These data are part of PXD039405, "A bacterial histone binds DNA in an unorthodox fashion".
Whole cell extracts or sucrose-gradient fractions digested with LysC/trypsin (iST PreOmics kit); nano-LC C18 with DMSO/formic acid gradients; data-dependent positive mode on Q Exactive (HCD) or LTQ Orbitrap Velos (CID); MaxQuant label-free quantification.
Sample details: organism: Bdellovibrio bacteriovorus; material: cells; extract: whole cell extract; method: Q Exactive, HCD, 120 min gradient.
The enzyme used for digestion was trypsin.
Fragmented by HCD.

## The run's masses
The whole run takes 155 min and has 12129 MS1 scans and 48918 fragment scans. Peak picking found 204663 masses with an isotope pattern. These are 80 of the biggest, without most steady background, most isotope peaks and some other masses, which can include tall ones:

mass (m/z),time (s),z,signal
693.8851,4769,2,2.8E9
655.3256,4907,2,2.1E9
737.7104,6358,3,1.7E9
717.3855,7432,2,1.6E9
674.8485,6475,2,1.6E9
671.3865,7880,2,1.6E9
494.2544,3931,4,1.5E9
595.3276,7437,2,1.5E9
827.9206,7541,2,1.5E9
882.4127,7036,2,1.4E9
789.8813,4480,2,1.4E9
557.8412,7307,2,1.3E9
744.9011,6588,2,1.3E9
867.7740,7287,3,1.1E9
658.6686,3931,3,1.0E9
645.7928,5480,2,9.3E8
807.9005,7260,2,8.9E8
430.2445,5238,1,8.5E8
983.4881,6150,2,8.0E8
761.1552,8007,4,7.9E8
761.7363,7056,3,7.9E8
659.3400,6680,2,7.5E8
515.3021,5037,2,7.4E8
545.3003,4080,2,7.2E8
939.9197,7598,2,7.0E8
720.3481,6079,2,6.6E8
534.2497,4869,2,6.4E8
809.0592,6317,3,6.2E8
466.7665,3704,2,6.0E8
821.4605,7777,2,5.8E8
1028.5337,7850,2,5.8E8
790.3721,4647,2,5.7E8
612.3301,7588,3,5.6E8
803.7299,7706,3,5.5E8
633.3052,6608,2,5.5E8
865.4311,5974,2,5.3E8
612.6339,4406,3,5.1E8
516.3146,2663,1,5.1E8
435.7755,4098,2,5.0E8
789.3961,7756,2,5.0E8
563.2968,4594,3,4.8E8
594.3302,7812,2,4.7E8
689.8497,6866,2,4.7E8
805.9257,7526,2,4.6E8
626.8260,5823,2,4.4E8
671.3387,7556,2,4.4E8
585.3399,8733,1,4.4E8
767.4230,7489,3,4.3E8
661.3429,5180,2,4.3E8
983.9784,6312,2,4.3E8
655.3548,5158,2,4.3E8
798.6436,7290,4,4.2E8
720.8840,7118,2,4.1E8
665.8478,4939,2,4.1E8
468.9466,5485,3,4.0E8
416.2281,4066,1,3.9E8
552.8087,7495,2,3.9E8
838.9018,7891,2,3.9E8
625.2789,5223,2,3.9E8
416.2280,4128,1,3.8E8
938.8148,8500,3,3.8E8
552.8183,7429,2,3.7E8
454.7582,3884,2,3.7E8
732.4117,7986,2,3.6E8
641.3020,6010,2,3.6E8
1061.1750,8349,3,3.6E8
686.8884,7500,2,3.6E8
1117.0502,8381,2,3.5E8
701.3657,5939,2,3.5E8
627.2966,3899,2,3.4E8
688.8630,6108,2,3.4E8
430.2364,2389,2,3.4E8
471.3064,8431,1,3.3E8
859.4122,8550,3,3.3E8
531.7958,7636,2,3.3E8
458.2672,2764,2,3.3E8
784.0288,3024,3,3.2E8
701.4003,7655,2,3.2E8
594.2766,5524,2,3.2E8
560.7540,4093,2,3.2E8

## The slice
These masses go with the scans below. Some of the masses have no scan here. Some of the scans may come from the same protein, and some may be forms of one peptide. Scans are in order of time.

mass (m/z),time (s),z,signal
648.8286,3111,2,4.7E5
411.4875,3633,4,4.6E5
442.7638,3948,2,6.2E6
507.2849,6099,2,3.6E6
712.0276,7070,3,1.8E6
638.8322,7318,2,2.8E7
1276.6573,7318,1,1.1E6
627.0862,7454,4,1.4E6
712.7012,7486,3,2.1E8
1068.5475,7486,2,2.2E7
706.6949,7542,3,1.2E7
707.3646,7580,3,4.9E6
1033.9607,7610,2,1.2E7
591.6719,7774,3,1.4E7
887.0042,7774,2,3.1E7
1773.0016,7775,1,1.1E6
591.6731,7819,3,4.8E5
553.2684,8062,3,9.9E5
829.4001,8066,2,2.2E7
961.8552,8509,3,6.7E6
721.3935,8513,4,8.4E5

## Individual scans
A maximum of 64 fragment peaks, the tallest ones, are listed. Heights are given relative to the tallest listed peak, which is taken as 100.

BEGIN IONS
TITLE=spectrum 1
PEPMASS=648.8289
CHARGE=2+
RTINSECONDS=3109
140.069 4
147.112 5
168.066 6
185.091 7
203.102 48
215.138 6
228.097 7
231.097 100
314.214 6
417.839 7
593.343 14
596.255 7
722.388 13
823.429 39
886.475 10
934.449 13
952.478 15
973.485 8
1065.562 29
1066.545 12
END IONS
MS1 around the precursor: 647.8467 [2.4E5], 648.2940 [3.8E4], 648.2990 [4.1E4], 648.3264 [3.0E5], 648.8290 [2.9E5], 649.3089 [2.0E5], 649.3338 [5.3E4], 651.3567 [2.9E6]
Ion assignments: [(147.112, "y1 +K"), (722.388, "y6"), (823.429, "y7 +T"), (1065.562, "y9 +EL"), (231.097, "b2 +ET"), (203.102, "a2"), (215.138, "internal LT")]
Potential peptides:
1. ETELTTNTMKK selected as M+1 | 60%
Source protein: Prophage integrase IntR (intR, P76056, Escherichia coli), if the peptide is right

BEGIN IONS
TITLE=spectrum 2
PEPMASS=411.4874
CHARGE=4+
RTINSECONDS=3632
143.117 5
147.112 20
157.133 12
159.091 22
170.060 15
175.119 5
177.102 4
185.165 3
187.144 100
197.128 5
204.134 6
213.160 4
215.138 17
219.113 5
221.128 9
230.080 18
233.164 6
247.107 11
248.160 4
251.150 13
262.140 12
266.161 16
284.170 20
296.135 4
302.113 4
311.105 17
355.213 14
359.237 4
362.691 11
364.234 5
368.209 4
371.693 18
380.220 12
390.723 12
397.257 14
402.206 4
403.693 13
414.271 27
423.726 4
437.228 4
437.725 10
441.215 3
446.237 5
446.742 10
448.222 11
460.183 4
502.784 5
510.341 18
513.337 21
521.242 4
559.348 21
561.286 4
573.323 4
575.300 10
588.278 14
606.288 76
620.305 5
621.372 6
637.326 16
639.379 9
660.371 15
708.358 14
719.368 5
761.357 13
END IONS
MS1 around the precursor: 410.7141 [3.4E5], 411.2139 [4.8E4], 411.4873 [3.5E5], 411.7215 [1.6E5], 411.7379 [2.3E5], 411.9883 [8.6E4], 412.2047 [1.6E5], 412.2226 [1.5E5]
Ion assignments: [(147.112, "y1 +K"), (284.170, "y2 +H"), (397.257, "y3 +L"), (510.341, "y4 +L"), (639.379, "y5 +E"), (296.135, "b3 +ASH"), (446.237, "b8 2+"), (502.784, "b9 2+ +I"), (266.161, "y2-H2O"), (621.372, "y5-H2O"), (437.228, "b8-H2O 2+"), (437.725, "b8-NH3 2+")]
Potential peptides:
1. ASHKPEIQIELLHK | 90%
Source protein: SohB protein, peptidase U7 family (sohB, Q6ML34)

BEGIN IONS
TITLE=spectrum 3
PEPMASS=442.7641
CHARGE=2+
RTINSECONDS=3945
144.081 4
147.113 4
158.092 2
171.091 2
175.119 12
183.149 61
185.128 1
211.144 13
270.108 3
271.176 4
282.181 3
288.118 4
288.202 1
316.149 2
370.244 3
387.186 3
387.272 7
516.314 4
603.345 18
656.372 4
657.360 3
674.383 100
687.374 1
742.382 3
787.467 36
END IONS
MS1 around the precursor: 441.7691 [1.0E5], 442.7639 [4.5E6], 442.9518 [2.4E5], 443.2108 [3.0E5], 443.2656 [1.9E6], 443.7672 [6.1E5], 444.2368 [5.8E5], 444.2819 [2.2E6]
Ion assignments: [(175.119, "y1 +R"), (288.202, "y2 +L"), (387.272, "y3 +V"), (516.314, "y4 +E"), (603.345, "y5 +S"), (674.383, "y6 +A"), (787.467, "y7 +I"), (211.144, "b2 +PI"), (282.181, "b3 +A"), (158.092, "y1-NH3"), (271.176, "y2-NH3"), (370.244, "y3-NH3"), (656.372, "y6-H2O"), (657.360, "y6-NH3"), (183.149, "a2"), (185.128, "internal IA"), (270.108, "internal ASE-H2O"), (288.118, "internal ASE"), (316.149, "internal SEV"), (387.186, "internal ASEV")]
Potential peptides:
1. PIASEVLR | 90%

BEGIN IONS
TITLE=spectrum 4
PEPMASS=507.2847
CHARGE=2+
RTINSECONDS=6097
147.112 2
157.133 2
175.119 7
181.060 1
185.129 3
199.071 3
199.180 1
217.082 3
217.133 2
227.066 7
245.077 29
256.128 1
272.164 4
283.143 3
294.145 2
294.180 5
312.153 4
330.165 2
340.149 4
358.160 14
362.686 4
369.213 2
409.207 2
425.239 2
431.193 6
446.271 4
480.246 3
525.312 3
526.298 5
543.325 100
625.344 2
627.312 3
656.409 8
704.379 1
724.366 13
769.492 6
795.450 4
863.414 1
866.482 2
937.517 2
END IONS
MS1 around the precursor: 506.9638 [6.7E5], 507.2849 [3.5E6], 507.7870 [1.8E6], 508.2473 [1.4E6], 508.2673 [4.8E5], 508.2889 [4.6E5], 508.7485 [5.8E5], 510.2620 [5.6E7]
Ion assignments: [(175.119, "y1 +R"), (446.271, "y4 +SAL"), (543.325, "y5 +P"), (272.164, "y5 2+"), (656.409, "y6 +I"), (769.492, "y7 +L"), (245.077, "b2 +ED"), (358.160, "b3 +L"), (525.312, "y5-H2O"), (526.298, "y5-NH3"), (227.066, "b2-H2O"), (340.149, "b3-H2O"), (217.082, "a2"), (330.165, "a3"), (157.133, "internal AL-CO"), (185.129, "internal AL"), (256.128, "internal PSA"), (369.213, "internal IPSA")]
Potential peptides:
1. EDLIPSALR | 99%
Source protein: PilZ domain-containing protein (Bd3737, Q6MH26)
Likely co-fragmented peptide: GAYPFADFK, 2+, precursor 508.25. Ions: y1 147.112, y2 294.180, y3 409.207, y4 480.246, y5 627.312, y6 724.366

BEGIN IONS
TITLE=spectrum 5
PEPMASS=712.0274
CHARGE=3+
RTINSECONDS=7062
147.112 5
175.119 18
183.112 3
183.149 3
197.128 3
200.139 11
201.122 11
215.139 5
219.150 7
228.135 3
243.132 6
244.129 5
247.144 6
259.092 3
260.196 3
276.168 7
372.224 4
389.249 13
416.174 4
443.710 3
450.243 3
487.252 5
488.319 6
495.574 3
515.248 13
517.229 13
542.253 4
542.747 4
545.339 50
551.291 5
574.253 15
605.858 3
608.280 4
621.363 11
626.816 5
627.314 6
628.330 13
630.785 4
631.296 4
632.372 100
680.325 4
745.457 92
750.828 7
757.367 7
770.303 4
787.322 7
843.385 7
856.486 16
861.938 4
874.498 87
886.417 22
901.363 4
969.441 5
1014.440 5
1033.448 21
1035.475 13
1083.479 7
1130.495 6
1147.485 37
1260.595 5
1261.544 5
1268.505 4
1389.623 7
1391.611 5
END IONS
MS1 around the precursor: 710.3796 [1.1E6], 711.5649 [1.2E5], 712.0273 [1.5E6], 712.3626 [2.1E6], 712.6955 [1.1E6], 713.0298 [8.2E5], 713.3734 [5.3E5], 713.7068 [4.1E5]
Ion assignments: [(175.119, "y1 +R"), (276.168, "y2 +T"), (389.249, "y3 +I"), (488.319, "y4 +V"), (545.339, "y5 +G"), (632.372, "y6 +S"), (745.457, "y7 +I"), (874.498, "y8 +E"), (247.144, "b2 +VF"), (515.248, "b4 +MH"), (628.330, "b5 +L"), (757.367, "b6 +E"), (886.417, "b7 +E"), (443.710, "b7 2+"), (1033.448, "b8 +M[Oxidation]"), (517.229, "b8 2+"), (1147.485, "b9 +N"), (574.253, "b9 2+"), (1260.595, "b10 +L"), (630.785, "b10 2+"), (1389.623, "b11 +E"), (372.224, "y3-NH3"), (856.486, "y8-H2O"), (219.150, "a2"), (487.252, "a4"), (183.112, "internal IS-H2O"), (197.128, "internal IT-H2O"), (200.139, "internal NL-CO"), (201.122, "internal IS"), (215.139, "internal IT"), (228.135, "internal NL"), (243.132, "internal LE"), (244.129, "internal SGV"), (259.092, "internal EE"), (416.174, "internal FMH")]
Potential peptides:
1. VFMHLEEM[Oxidation]NLEISGVITR | 99%
Source protein: PilZ domain-containing protein (Bd3737, Q6MH26)

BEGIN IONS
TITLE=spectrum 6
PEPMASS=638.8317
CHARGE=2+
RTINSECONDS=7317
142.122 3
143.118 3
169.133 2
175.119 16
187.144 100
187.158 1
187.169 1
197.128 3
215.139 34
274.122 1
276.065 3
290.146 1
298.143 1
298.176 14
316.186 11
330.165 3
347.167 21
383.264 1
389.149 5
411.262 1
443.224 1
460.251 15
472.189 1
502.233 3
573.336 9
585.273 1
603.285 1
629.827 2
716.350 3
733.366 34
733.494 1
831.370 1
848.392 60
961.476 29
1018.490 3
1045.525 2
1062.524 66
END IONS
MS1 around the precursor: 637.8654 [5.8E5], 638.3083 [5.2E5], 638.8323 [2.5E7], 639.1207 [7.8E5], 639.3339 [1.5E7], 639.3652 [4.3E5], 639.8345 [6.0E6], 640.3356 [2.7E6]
Ion assignments: [(175.119, "y1 +R"), (290.146, "y2 +D"), (347.167, "y3 +G"), (460.251, "y4 +I"), (573.336, "y5 +L"), (733.366, "y6 +C[Carbamidomethyl]"), (848.392, "y7 +D"), (961.476, "y8 +L"), (1062.524, "y9 +T"), (215.139, "b2 +TL"), (316.186, "b3 +T"), (443.224, "y4-NH3"), (831.370, "y7-NH3"), (197.128, "b2-H2O"), (298.176, "b3-H2O"), (411.262, "b4-H2O"), (187.144, "a2"), (629.827, "parent-H2O 2+"), (274.122, "internal C[Carbamidomethyl]L"), (276.065, "internal DC[Carbamidomethyl]"), (330.165, "internal TLD"), (389.149, "internal LDC[Carbamidomethyl]"), (502.233, "internal LDC[Carbamidomethyl]L")]
Potential peptides:
1. TLTLDC[Carbamidomethyl]LIGDR | 99%
Source protein: PilZ domain-containing protein (Bd3737, Q6MH26)

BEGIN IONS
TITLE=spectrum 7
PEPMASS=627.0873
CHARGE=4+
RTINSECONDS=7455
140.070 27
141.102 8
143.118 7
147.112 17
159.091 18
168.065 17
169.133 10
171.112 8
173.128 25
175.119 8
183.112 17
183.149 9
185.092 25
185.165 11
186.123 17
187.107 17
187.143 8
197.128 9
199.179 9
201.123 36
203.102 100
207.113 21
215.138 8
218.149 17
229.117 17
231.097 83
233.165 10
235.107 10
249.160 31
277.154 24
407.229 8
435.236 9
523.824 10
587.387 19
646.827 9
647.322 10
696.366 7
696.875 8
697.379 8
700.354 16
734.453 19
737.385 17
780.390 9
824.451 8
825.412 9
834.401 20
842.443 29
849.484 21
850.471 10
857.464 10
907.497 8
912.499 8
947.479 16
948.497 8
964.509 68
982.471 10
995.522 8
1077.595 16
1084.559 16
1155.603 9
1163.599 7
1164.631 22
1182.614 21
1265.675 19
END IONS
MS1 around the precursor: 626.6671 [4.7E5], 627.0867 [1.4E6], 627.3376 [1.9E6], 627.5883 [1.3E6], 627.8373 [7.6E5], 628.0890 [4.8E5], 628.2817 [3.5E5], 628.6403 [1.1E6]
Ion assignments: [(147.112, "y1 +K"), (218.149, "y2 +A"), (587.387, "y5 +AK[Carbamidomethyl]I"), (734.453, "y6 +F"), (849.484, "y7 +D"), (1077.595, "y9 +LD"), (1164.631, "y10 +S"), (1265.675, "y11 +T"), (231.097, "b2 +TE"), (964.509, "b9"), (201.123, "y2-NH3"), (947.479, "y8-NH3"), (203.102, "a2"), (185.092, "internal SP"), (187.107, "internal VS"), (187.143, "internal LT-CO"), (197.128, "internal LT-H2O"), (215.138, "internal LT"), (229.117, "internal EV"), (249.160, "internal YL-CO"), (277.154, "internal YL"), (435.236, "internal SPIH")]
Potential peptides:
1. TEVSPIHISYLTSLDDFAK[Carbamidomethyl]IAK | 35%
Source protein: PilZ domain-containing protein (Bd3737, Q6MH26), if the peptide is right

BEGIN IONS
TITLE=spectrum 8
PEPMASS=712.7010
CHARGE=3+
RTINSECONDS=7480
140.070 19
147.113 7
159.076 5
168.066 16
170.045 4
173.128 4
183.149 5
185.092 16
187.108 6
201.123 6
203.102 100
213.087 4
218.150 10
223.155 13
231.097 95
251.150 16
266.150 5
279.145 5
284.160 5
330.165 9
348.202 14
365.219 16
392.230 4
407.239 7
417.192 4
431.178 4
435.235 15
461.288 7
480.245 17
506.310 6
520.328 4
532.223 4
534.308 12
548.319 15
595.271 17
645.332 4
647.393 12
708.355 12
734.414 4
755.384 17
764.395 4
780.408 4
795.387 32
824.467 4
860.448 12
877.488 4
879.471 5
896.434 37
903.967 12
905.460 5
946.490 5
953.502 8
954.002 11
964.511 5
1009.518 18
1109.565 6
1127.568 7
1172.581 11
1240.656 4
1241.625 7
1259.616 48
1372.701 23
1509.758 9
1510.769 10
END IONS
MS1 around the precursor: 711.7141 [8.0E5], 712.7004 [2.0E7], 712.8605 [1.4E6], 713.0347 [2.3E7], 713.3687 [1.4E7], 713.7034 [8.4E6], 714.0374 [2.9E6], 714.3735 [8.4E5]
Ion assignments: [(147.113, "y1 +K"), (218.150, "y2 +A"), (365.219, "y3 +F"), (480.245, "y4 +D"), (595.271, "y5 +D"), (708.355, "y6 +L"), (795.387, "y7 +S"), (896.434, "y8 +T"), (1009.518, "y9 +L"), (1172.581, "y10 +Y"), (1259.616, "y11 +S"), (1372.701, "y12 +I"), (1509.758, "y13 +H"), (755.384, "y13 2+"), (860.448, "y15 2+ +PI"), (903.967, "y16 2+ +S"), (953.502, "y17 2+ +V"), (231.097, "b2 +TE"), (330.165, "b3 +V"), (764.395, "b7"), (964.511, "b9 +IS"), (1127.568, "b10 +Y"), (1240.656, "b11 +L"), (201.123, "y2-NH3"), (213.087, "b2-H2O"), (946.490, "b9-H2O"), (1109.565, "b10-H2O"), (203.102, "a2"), (185.092, "internal SP"), (187.108, "internal VS"), (223.155, "internal IH-CO"), (251.150, "internal IH"), (266.150, "internal VSP-H2O"), (284.160, "internal VSP"), (348.202, "internal PIH"), (431.178, "internal SLDD"), (435.235, "internal SPIH"), (461.288, "internal PIHI"), (548.319, "internal PIHIS"), (954.002, "y17 2+ 13C"), (1510.769, "y13 13C")]
Potential peptides:
1. TEVSPIHISYLTSLDDFAK | 99%
Source protein: PilZ domain-containing protein (Bd3737, Q6MH26)

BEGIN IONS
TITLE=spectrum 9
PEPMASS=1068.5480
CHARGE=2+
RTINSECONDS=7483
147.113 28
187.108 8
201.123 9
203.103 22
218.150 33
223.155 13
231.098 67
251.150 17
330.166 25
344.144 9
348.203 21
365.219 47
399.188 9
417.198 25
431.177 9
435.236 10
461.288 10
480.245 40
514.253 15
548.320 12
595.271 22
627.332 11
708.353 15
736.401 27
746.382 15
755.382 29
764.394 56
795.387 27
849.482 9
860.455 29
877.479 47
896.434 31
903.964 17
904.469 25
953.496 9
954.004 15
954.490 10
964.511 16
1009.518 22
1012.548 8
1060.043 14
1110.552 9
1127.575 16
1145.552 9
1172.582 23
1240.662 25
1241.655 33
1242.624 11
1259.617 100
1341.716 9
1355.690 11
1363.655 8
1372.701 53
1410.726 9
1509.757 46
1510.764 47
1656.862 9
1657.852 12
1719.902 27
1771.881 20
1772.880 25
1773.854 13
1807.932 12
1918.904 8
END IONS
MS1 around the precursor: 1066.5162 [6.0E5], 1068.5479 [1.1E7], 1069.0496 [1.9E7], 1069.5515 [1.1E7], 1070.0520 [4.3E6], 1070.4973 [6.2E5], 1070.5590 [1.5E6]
Same neutral mass as scan 8, in a different charge state and at about the same time. Recurring here: scan 8's y10, y11, y12, y13, y13 2+, y15 2+, y16 2+ and y17 2+.
Ion assignments: [(147.113, "y1 +K"), (218.150, "y2 +A"), (365.219, "y3 +F"), (480.245, "y4 +D"), (595.271, "y5 +D"), (708.353, "y6 +L"), (795.387, "y7 +S"), (896.434, "y8 +T"), (1009.518, "y9 +L"), (1172.582, "y10 +Y"), (1259.617, "y11 +S"), (1372.701, "y12 +I"), (1509.757, "y13 +H"), (755.382, "y13 2+"), (1719.902, "y15 +PI"), (860.455, "y15 2+"), (903.964, "y16 2+ +S"), (953.496, "y17 2+ +V"), (231.098, "b2 +TE"), (330.166, "b3 +V"), (417.198, "b4 +S"), (514.253, "b5 +P"), (627.332, "b6 +I"), (764.394, "b7 +H"), (877.479, "b8 +I"), (964.511, "b9 +S"), (1127.575, "b10 +Y"), (1240.662, "b11 +L"), (1341.716, "b12 +T"), (1656.862, "b15 +SLD"), (1771.881, "b16 +D"), (201.123, "y2-NH3"), (399.188, "b4-H2O"), (746.382, "b7-H2O"), (1410.726, "b13-H2O"), (203.103, "a2"), (736.401, "a7"), (849.482, "a8"), (1060.043, "parent-NH3 2+"), (187.108, "internal VS"), (223.155, "internal IH-CO"), (251.150, "internal IH"), (344.144, "internal LDD"), (348.203, "internal PIH"), (431.177, "internal SLDD"), (435.236, "internal SPIH"), (461.288, "internal PIHI"), (548.320, "internal PIHIS"), (904.469, "y16 2+ 13C"), (954.004, "y17 2+ 13C"), (1241.655, "b11 13C"), (1510.764, "y13 13C"), (1657.852, "b15 13C"), (1772.880, "b16 13C")]
Potential peptides:
1. TEVSPIHISYLTSLDDFAK | 99%
Source protein: PilZ domain-containing protein (Bd3737, Q6MH26)

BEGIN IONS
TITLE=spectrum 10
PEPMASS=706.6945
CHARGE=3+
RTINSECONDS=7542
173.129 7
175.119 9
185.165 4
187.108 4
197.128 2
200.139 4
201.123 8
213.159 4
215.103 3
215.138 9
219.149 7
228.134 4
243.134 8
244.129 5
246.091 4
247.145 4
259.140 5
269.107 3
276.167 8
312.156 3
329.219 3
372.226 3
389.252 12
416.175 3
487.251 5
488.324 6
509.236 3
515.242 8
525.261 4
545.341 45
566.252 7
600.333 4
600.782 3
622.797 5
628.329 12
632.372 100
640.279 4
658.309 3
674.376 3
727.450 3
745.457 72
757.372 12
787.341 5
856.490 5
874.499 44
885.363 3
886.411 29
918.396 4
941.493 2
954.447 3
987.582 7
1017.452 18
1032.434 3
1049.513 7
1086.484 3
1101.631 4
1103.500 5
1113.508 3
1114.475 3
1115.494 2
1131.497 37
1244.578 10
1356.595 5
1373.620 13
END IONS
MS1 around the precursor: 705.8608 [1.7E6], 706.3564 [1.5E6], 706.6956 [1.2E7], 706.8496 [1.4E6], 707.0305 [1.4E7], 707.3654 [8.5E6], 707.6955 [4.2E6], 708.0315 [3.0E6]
Relative to scan 5, the neutral mass is about 16.00 Da lighter. Recurring here: scan 5's y1, y2, y3, y4, y5, y6, y7 and y8. Moved by the same mass, divided by the ion's charge: that scan's b8 to 1017.452, b8 2+ to 509.236, b9 to 1131.497, b9 2+ to 566.252, b10 to 1244.578.
Ion assignments: [(175.119, "y1 +R"), (276.167, "y2 +T"), (389.252, "y3 +I"), (488.324, "y4 +V"), (545.341, "y5 +G"), (632.372, "y6 +S"), (745.457, "y7 +I"), (874.499, "y8 +E"), (987.582, "y9 +L"), (1101.631, "y10 +N"), (247.145, "b2 +VF"), (515.242, "b4 +MH"), (628.329, "b5 +L"), (757.372, "b6 +E"), (886.411, "b7 +E"), (1017.452, "b8 +M"), (509.236, "b8 2+"), (1131.497, "b9 +N"), (566.252, "b9 2+"), (1244.578, "b10 +L"), (622.797, "b10 2+"), (1373.620, "b11 +E"), (259.140, "y2-NH3"), (372.226, "y3-NH3"), (727.450, "y7-H2O"), (856.490, "y8-H2O"), (1114.475, "b9-NH3"), (1356.595, "b11-NH3"), (219.149, "a2"), (487.251, "a4"), (600.333, "a5"), (1103.500, "a9"), (173.129, "internal IS-CO"), (185.165, "internal VI-CO"), (197.128, "internal IT-H2O"), (200.139, "internal NL-CO"), (201.123, "internal IS"), (213.159, "internal VI"), (215.138, "internal IT"), (228.134, "internal NL"), (243.134, "internal LE"), (244.129, "internal SGV"), (246.091, "internal MN"), (269.107, "internal MH"), (416.175, "internal FMH")]
Potential peptides:
1. VFMHLEEMNLEISGVITR | 99%
Source protein: PilZ domain-containing protein (Bd3737, Q6MH26)

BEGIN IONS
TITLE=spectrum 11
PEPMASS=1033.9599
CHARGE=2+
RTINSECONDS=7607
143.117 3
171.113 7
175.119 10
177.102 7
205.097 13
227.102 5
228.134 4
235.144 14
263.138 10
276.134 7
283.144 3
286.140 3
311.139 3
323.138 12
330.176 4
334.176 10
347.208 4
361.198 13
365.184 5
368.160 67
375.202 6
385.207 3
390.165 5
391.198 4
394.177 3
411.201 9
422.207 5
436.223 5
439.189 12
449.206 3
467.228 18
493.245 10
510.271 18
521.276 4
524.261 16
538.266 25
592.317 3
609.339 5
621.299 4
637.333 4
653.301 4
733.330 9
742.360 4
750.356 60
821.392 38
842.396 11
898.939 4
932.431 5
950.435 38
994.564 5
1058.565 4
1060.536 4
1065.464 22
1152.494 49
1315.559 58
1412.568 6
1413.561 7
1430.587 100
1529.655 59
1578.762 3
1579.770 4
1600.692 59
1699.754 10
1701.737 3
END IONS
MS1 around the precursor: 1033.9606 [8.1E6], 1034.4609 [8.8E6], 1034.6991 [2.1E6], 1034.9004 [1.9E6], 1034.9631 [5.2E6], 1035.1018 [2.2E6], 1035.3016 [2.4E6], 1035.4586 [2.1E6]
Ion assignments: [(175.119, "y1 +R"), (361.198, "y2 +W"), (524.261, "y3 +Y"), (653.301, "y4 +E"), (750.356, "y5 +P"), (821.392, "y6 +A"), (950.435, "y7 +E"), (1065.464, "y8 +D"), (1152.494, "y9 +S"), (1315.559, "y10 +Y"), (1430.587, "y11 +D"), (1529.655, "y12 +V"), (1600.692, "y13 +A"), (1699.754, "y14 +V"), (205.097, "b2 +GF"), (368.160, "b3 +Y"), (467.228, "b4 +V"), (538.266, "b5 +A"), (637.333, "b6 +V"), (733.330, "y5-NH3"), (932.431, "y7-H2O"), (1412.568, "y11-H2O"), (1413.561, "y11-NH3"), (177.102, "a2"), (510.271, "a5"), (609.339, "a6"), (143.117, "internal VA-CO"), (171.113, "internal VA"), (227.102, "internal PE"), (235.144, "internal YV-CO"), (263.138, "internal YV"), (283.144, "internal FY-CO"), (286.140, "internal AVD"), (311.139, "internal FY"), (334.176, "internal YVA"), (385.207, "internal VAVD"), (390.165, "internal PEY"), (449.206, "internal AVDY")]
Potential peptides:
1. GFYVAVDYSDEAPEYWR | 99%
Source protein: PilZ domain-containing protein (Bd3737, Q6MH26)

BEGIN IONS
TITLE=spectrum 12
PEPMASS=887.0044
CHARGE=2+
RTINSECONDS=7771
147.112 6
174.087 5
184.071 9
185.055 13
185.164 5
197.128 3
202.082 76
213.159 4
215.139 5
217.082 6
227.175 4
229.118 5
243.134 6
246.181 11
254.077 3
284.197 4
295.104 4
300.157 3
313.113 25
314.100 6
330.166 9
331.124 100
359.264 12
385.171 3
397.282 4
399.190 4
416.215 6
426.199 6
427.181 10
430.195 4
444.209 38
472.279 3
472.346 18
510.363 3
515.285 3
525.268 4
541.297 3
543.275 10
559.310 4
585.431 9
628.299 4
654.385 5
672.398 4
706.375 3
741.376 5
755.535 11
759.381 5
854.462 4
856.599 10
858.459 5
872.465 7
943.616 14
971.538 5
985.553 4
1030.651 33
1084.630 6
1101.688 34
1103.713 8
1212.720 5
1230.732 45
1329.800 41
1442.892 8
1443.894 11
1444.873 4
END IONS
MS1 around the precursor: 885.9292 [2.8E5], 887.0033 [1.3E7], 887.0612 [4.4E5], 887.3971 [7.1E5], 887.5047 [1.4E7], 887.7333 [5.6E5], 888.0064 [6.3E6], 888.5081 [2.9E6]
Ion assignments: [(147.112, "y1 +K"), (246.181, "y2 +V"), (359.264, "y3 +L"), (472.346, "y4 +L"), (585.431, "y5 +L"), (755.535, "y7 +GL"), (943.616, "y9 +ST"), (1030.651, "y10 +S"), (1101.688, "y11 +A"), (1230.732, "y12 +E"), (1329.800, "y13 +V"), (1442.892, "y14 +I"), (202.082, "b2 +NS"), (331.124, "b3 +E"), (444.209, "b4 +I"), (543.275, "b5 +V"), (1212.720, "y12-H2O"), (184.071, "b2-H2O"), (185.055, "b2-NH3"), (313.113, "b3-H2O"), (314.100, "b3-NH3"), (426.199, "b4-H2O"), (427.181, "b4-NH3"), (525.268, "b5-H2O"), (174.087, "a2"), (416.215, "a4"), (515.285, "a5"), (185.164, "internal IV-CO"), (213.159, "internal IV"), (215.139, "internal EI-CO"), (217.082, "internal SE"), (227.175, "internal LL"), (229.118, "internal VE"), (243.134, "internal EI"), (284.197, "internal GLL"), (300.157, "internal VEA"), (330.166, "internal SEI"), (397.282, "internal GLLL"), (1443.894, "y14 13C")]
Potential peptides:
1. NSEIVEASSTGLLLLVK | 99%
Source protein: PilZ domain-containing protein (Bd3737, Q6MH26)

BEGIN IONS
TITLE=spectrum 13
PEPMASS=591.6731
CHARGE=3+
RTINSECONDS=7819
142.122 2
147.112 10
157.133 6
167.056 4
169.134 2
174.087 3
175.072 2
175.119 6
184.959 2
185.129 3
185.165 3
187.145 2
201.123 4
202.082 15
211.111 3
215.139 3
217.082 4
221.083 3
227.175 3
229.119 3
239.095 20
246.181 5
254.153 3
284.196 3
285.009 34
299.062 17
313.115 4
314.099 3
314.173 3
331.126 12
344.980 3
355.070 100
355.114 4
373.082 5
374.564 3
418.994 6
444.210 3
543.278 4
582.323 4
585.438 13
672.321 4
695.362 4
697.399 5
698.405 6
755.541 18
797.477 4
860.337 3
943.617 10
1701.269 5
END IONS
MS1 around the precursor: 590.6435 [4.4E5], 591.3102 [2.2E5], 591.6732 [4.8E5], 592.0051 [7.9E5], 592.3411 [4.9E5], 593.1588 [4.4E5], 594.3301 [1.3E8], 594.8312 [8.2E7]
Same neutral mass as scan 12, at another charge. Recurring here: that scan's b3, b4, b5, y1, y2, y5, y7 and y9.
Ion assignments: [(147.112, "y1 +K"), (246.181, "y2 +V"), (585.438, "y5 +LLL"), (755.541, "y7 +GL"), (943.617, "y9 +ST"), (202.082, "b2 +NS"), (331.126, "b3 +E"), (444.210, "b4 +I"), (543.278, "b5 +V"), (672.321, "b6 +E"), (313.115, "b3-H2O"), (314.099, "b3-NH3"), (174.087, "a2"), (284.196, "internal GLL")]
Potential peptides:
1. NSEIVEASSTGLLLLVK | 99%
Source protein: PilZ domain-containing protein (Bd3737, Q6MH26)

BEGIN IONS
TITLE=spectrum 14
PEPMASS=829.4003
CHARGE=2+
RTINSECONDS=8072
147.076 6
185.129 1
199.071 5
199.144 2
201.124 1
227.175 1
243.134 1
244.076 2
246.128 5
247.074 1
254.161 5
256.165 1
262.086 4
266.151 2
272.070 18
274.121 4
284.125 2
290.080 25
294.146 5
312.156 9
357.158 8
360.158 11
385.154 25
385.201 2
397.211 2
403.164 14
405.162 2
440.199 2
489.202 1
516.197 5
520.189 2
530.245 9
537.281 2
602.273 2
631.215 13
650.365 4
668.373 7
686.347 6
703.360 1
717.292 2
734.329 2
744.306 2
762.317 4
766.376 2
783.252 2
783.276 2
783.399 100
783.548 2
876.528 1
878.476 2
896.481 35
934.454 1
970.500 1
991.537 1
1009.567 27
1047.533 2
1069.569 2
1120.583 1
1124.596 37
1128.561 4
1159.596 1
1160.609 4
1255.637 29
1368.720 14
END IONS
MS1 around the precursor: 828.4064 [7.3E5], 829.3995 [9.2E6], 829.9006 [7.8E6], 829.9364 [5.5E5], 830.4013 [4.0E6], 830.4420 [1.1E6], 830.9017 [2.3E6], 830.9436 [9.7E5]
Ion assignments: [(530.245, "y5"), (686.347, "y6 +R"), (783.399, "y7 +P"), (896.481, "y8 +L"), (1009.567, "y9 +L"), (1124.596, "y10 +D"), (1255.637, "y11 +M"), (1368.720, "y12 +L"), (290.080, "b2 +EC[Carbamidomethyl]"), (403.164, "b3 +L"), (762.317, "b6 +MDL"), (1128.561, "b9 +LPR"), (766.376, "y7-NH3"), (878.476, "y8-H2O"), (272.070, "b2-H2O"), (385.154, "b3-H2O"), (516.197, "b4-H2O"), (631.215, "b5-H2O"), (744.306, "b6-H2O"), (262.086, "a2"), (227.175, "internal LL"), (243.134, "internal EL"), (246.128, "internal C[Carbamidomethyl]L-CO"), (247.074, "internal MD"), (254.161, "internal PR"), (274.121, "internal C[Carbamidomethyl]L"), (284.125, "internal PGE"), (360.158, "internal LMD"), (397.211, "internal PGEL"), (405.162, "internal C[Carbamidomethyl]LM"), (520.189, "internal C[Carbamidomethyl]LMD"), (537.281, "internal PRPGE"), (650.365, "internal PRPGEL")]
Potential peptides:
1. EC[Carbamidomethyl]LMDLLPRPGELD | 99%
Source protein: PilZ domain-containing protein (Bd3737, Q6MH26)

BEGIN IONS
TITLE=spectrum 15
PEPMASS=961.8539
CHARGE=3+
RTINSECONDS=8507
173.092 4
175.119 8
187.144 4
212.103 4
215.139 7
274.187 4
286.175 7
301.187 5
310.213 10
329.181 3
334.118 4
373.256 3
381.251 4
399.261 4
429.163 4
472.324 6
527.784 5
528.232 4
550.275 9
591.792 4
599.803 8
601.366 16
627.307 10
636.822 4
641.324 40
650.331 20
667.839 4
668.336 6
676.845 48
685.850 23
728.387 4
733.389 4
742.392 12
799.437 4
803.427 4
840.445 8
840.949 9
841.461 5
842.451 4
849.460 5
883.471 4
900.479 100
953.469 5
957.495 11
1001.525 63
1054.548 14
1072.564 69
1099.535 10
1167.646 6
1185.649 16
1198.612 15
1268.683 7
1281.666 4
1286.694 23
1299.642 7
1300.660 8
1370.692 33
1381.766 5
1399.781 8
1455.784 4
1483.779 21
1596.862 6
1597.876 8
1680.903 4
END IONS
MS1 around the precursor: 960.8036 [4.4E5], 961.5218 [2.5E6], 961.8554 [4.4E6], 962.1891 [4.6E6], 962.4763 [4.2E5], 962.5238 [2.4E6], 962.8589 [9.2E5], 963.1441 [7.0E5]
Ion assignments: [(175.119, "y1 +R"), (274.187, "y2 +V"), (373.256, "y3 +V"), (472.324, "y4 +V"), (601.366, "y5 +E"), (301.187, "y5 2+"), (803.427, "y7 +SD"), (900.479, "y8 +P"), (1001.525, "y9 +T"), (1072.564, "y10 +A"), (1185.649, "y11 +L"), (1286.694, "y12 +T"), (1399.781, "y13 +L"), (329.181, "b4"), (841.461, "b8"), (1099.535, "b10 +EE"), (550.275, "b10 2+"), (1198.612, "b11 +V"), (599.803, "b11 2+"), (1299.642, "b12 +T"), (650.331, "b12 2+"), (1370.692, "b13 +A"), (685.850, "b13 2+"), (1483.779, "b14 +I"), (742.392, "b14 2+"), (1596.862, "b15 +L"), (849.460, "b16 2+ +T"), (1054.548, "y10-H2O"), (527.784, "y10-H2O 2+"), (1167.646, "y11-H2O"), (1268.683, "y12-H2O"), (1381.766, "y13-H2O"), (212.103, "b3-H2O"), (953.469, "b9-NH3"), (641.324, "b12-H2O 2+"), (676.845, "b13-H2O 2+"), (733.389, "b14-H2O 2+"), (840.445, "b16-H2O 2+"), (840.949, "b16-NH3 2+"), (1455.784, "a14"), (173.092, "internal TA"), (187.144, "internal LT-CO"), (215.139, "internal LT"), (286.175, "internal TAI"), (399.261, "internal TAIL"), (429.163, "internal PSDE"), (528.232, "internal PSDEV"), (1597.876, "b15 13C")]
Potential peptides:
1. ASAVENLREEVTAILTLATPSDEVVVR selected as M+1 | 99%
Source protein: SohB protein, peptidase U7 family (sohB, Q6ML34)

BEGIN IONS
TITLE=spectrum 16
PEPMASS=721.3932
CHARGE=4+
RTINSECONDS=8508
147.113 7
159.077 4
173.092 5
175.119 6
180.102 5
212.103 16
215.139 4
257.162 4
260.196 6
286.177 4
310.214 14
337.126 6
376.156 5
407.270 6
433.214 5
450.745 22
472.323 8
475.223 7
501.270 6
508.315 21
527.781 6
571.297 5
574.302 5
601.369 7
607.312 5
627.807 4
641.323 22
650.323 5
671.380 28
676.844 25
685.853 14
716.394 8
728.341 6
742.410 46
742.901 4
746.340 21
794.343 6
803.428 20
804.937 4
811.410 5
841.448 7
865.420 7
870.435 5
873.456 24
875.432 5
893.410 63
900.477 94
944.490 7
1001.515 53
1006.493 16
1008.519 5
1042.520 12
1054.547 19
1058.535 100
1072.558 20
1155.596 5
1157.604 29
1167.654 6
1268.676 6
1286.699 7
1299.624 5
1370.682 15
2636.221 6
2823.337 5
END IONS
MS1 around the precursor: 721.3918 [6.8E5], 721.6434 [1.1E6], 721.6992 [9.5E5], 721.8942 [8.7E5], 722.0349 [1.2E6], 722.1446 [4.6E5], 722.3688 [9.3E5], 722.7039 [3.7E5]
Ion assignments: [(175.119, "y1 +R"), (472.323, "y4 +VVV"), (601.369, "y5 +E"), (716.394, "y6 +D"), (803.428, "y7 +S"), (900.477, "y8 +P"), (450.745, "y8 2+"), (1001.515, "y9 +T"), (501.270, "y9 2+"), (1072.558, "y10 +A"), (1286.699, "y12 +TL"), (159.077, "b2 +AS"), (841.448, "b8"), (650.323, "b12 2+"), (1370.682, "b13 +A"), (685.853, "b13 2+"), (257.162, "y2-NH3"), (1054.547, "y10-H2O"), (527.781, "y10-H2O 2+"), (1167.654, "y11-H2O"), (1268.676, "y12-H2O"), (212.103, "b3-H2O"), (641.323, "b12-H2O 2+"), (676.844, "b13-H2O 2+"), (173.092, "internal TA"), (215.139, "internal LT"), (286.177, "internal TAI")]
Potential peptides:
1. ASAVENLREEVTAILTLATPSDEVVVR | 99%
Source protein: SohB protein, peptidase U7 family (sohB, Q6ML34)
Likely co-fragmented peptide: LM[Oxidation]DVVDGFIVGGAMAYTFLK, 3+, precursor 721.70. Ions: y1 147.113, y2 260.196, b3 376.156, b4 475.223, y4 508.315, y5 671.380, y6 742.410, b7 746.340, y7 873.456, b8 893.410, y8 944.490, b9 1006.493, y10 1058.535, y11 1157.604

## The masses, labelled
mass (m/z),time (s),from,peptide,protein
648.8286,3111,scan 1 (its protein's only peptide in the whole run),ETELTTNTMKK selected as M+1 (uncertain),"intR, if the peptide is right (rests on one peptide)"
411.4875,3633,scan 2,ASHKPEIQIELLHK,sohB
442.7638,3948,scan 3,PIASEVLR,-
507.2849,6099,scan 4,EDLIPSALR,PilZ domain-containing protein (Q6MH26)
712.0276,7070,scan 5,VFMHLEEM[Oxidation]NLEISGVITR,PilZ domain-containing protein (Q6MH26)
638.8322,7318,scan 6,TLTLDC[Carbamidomethyl]LIGDR,PilZ domain-containing protein (Q6MH26)
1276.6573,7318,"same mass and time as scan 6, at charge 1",TLTLDC[Carbamidomethyl]LIGDR,PilZ domain-containing protein (Q6MH26)
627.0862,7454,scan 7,TEVSPIHISYLTSLDDFAK[Carbamidomethyl]IAK (only a guess),"PilZ domain-containing protein (Q6MH26), if the peptide is right"
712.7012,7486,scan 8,TEVSPIHISYLTSLDDFAK,PilZ domain-containing protein (Q6MH26)
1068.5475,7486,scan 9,TEVSPIHISYLTSLDDFAK,PilZ domain-containing protein (Q6MH26)
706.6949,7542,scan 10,VFMHLEEMNLEISGVITR,PilZ domain-containing protein (Q6MH26)
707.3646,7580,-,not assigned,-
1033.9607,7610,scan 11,GFYVAVDYSDEAPEYWR,PilZ domain-containing protein (Q6MH26)
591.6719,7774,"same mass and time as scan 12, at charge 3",NSEIVEASSTGLLLLVK,PilZ domain-containing protein (Q6MH26)
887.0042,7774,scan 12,NSEIVEASSTGLLLLVK,PilZ domain-containing protein (Q6MH26)
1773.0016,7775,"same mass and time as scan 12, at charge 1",NSEIVEASSTGLLLLVK,PilZ domain-containing protein (Q6MH26)
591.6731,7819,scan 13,NSEIVEASSTGLLLLVK,PilZ domain-containing protein (Q6MH26)
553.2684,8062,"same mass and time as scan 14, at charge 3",EC[Carbamidomethyl]LMDLLPRPGELD,PilZ domain-containing protein (Q6MH26)
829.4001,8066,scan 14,EC[Carbamidomethyl]LMDLLPRPGELD,PilZ domain-containing protein (Q6MH26)
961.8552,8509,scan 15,ASAVENLREEVTAILTLATPSDEVVVR selected as M+1,sohB
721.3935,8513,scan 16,ASAVENLREEVTAILTLATPSDEVVVR,sohB

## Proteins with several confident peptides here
- Scans 2, 15 and 16: 2 peptides of SohB protein, peptidase U7 family (sohB, Q6ML34). These scans cover residues 35-48 and 103-129 of its 339 residues.
- Scans 4, 5, 6, 8, 9, 10, 11, 12, 13 and 14: 7 peptides of PilZ domain-containing protein (Bd3737, Q6MH26). These scans cover residues 14-32, 36-52, 54-62, 64-92 and 100-130 of its 130 residues. Scan 7 may belong here too.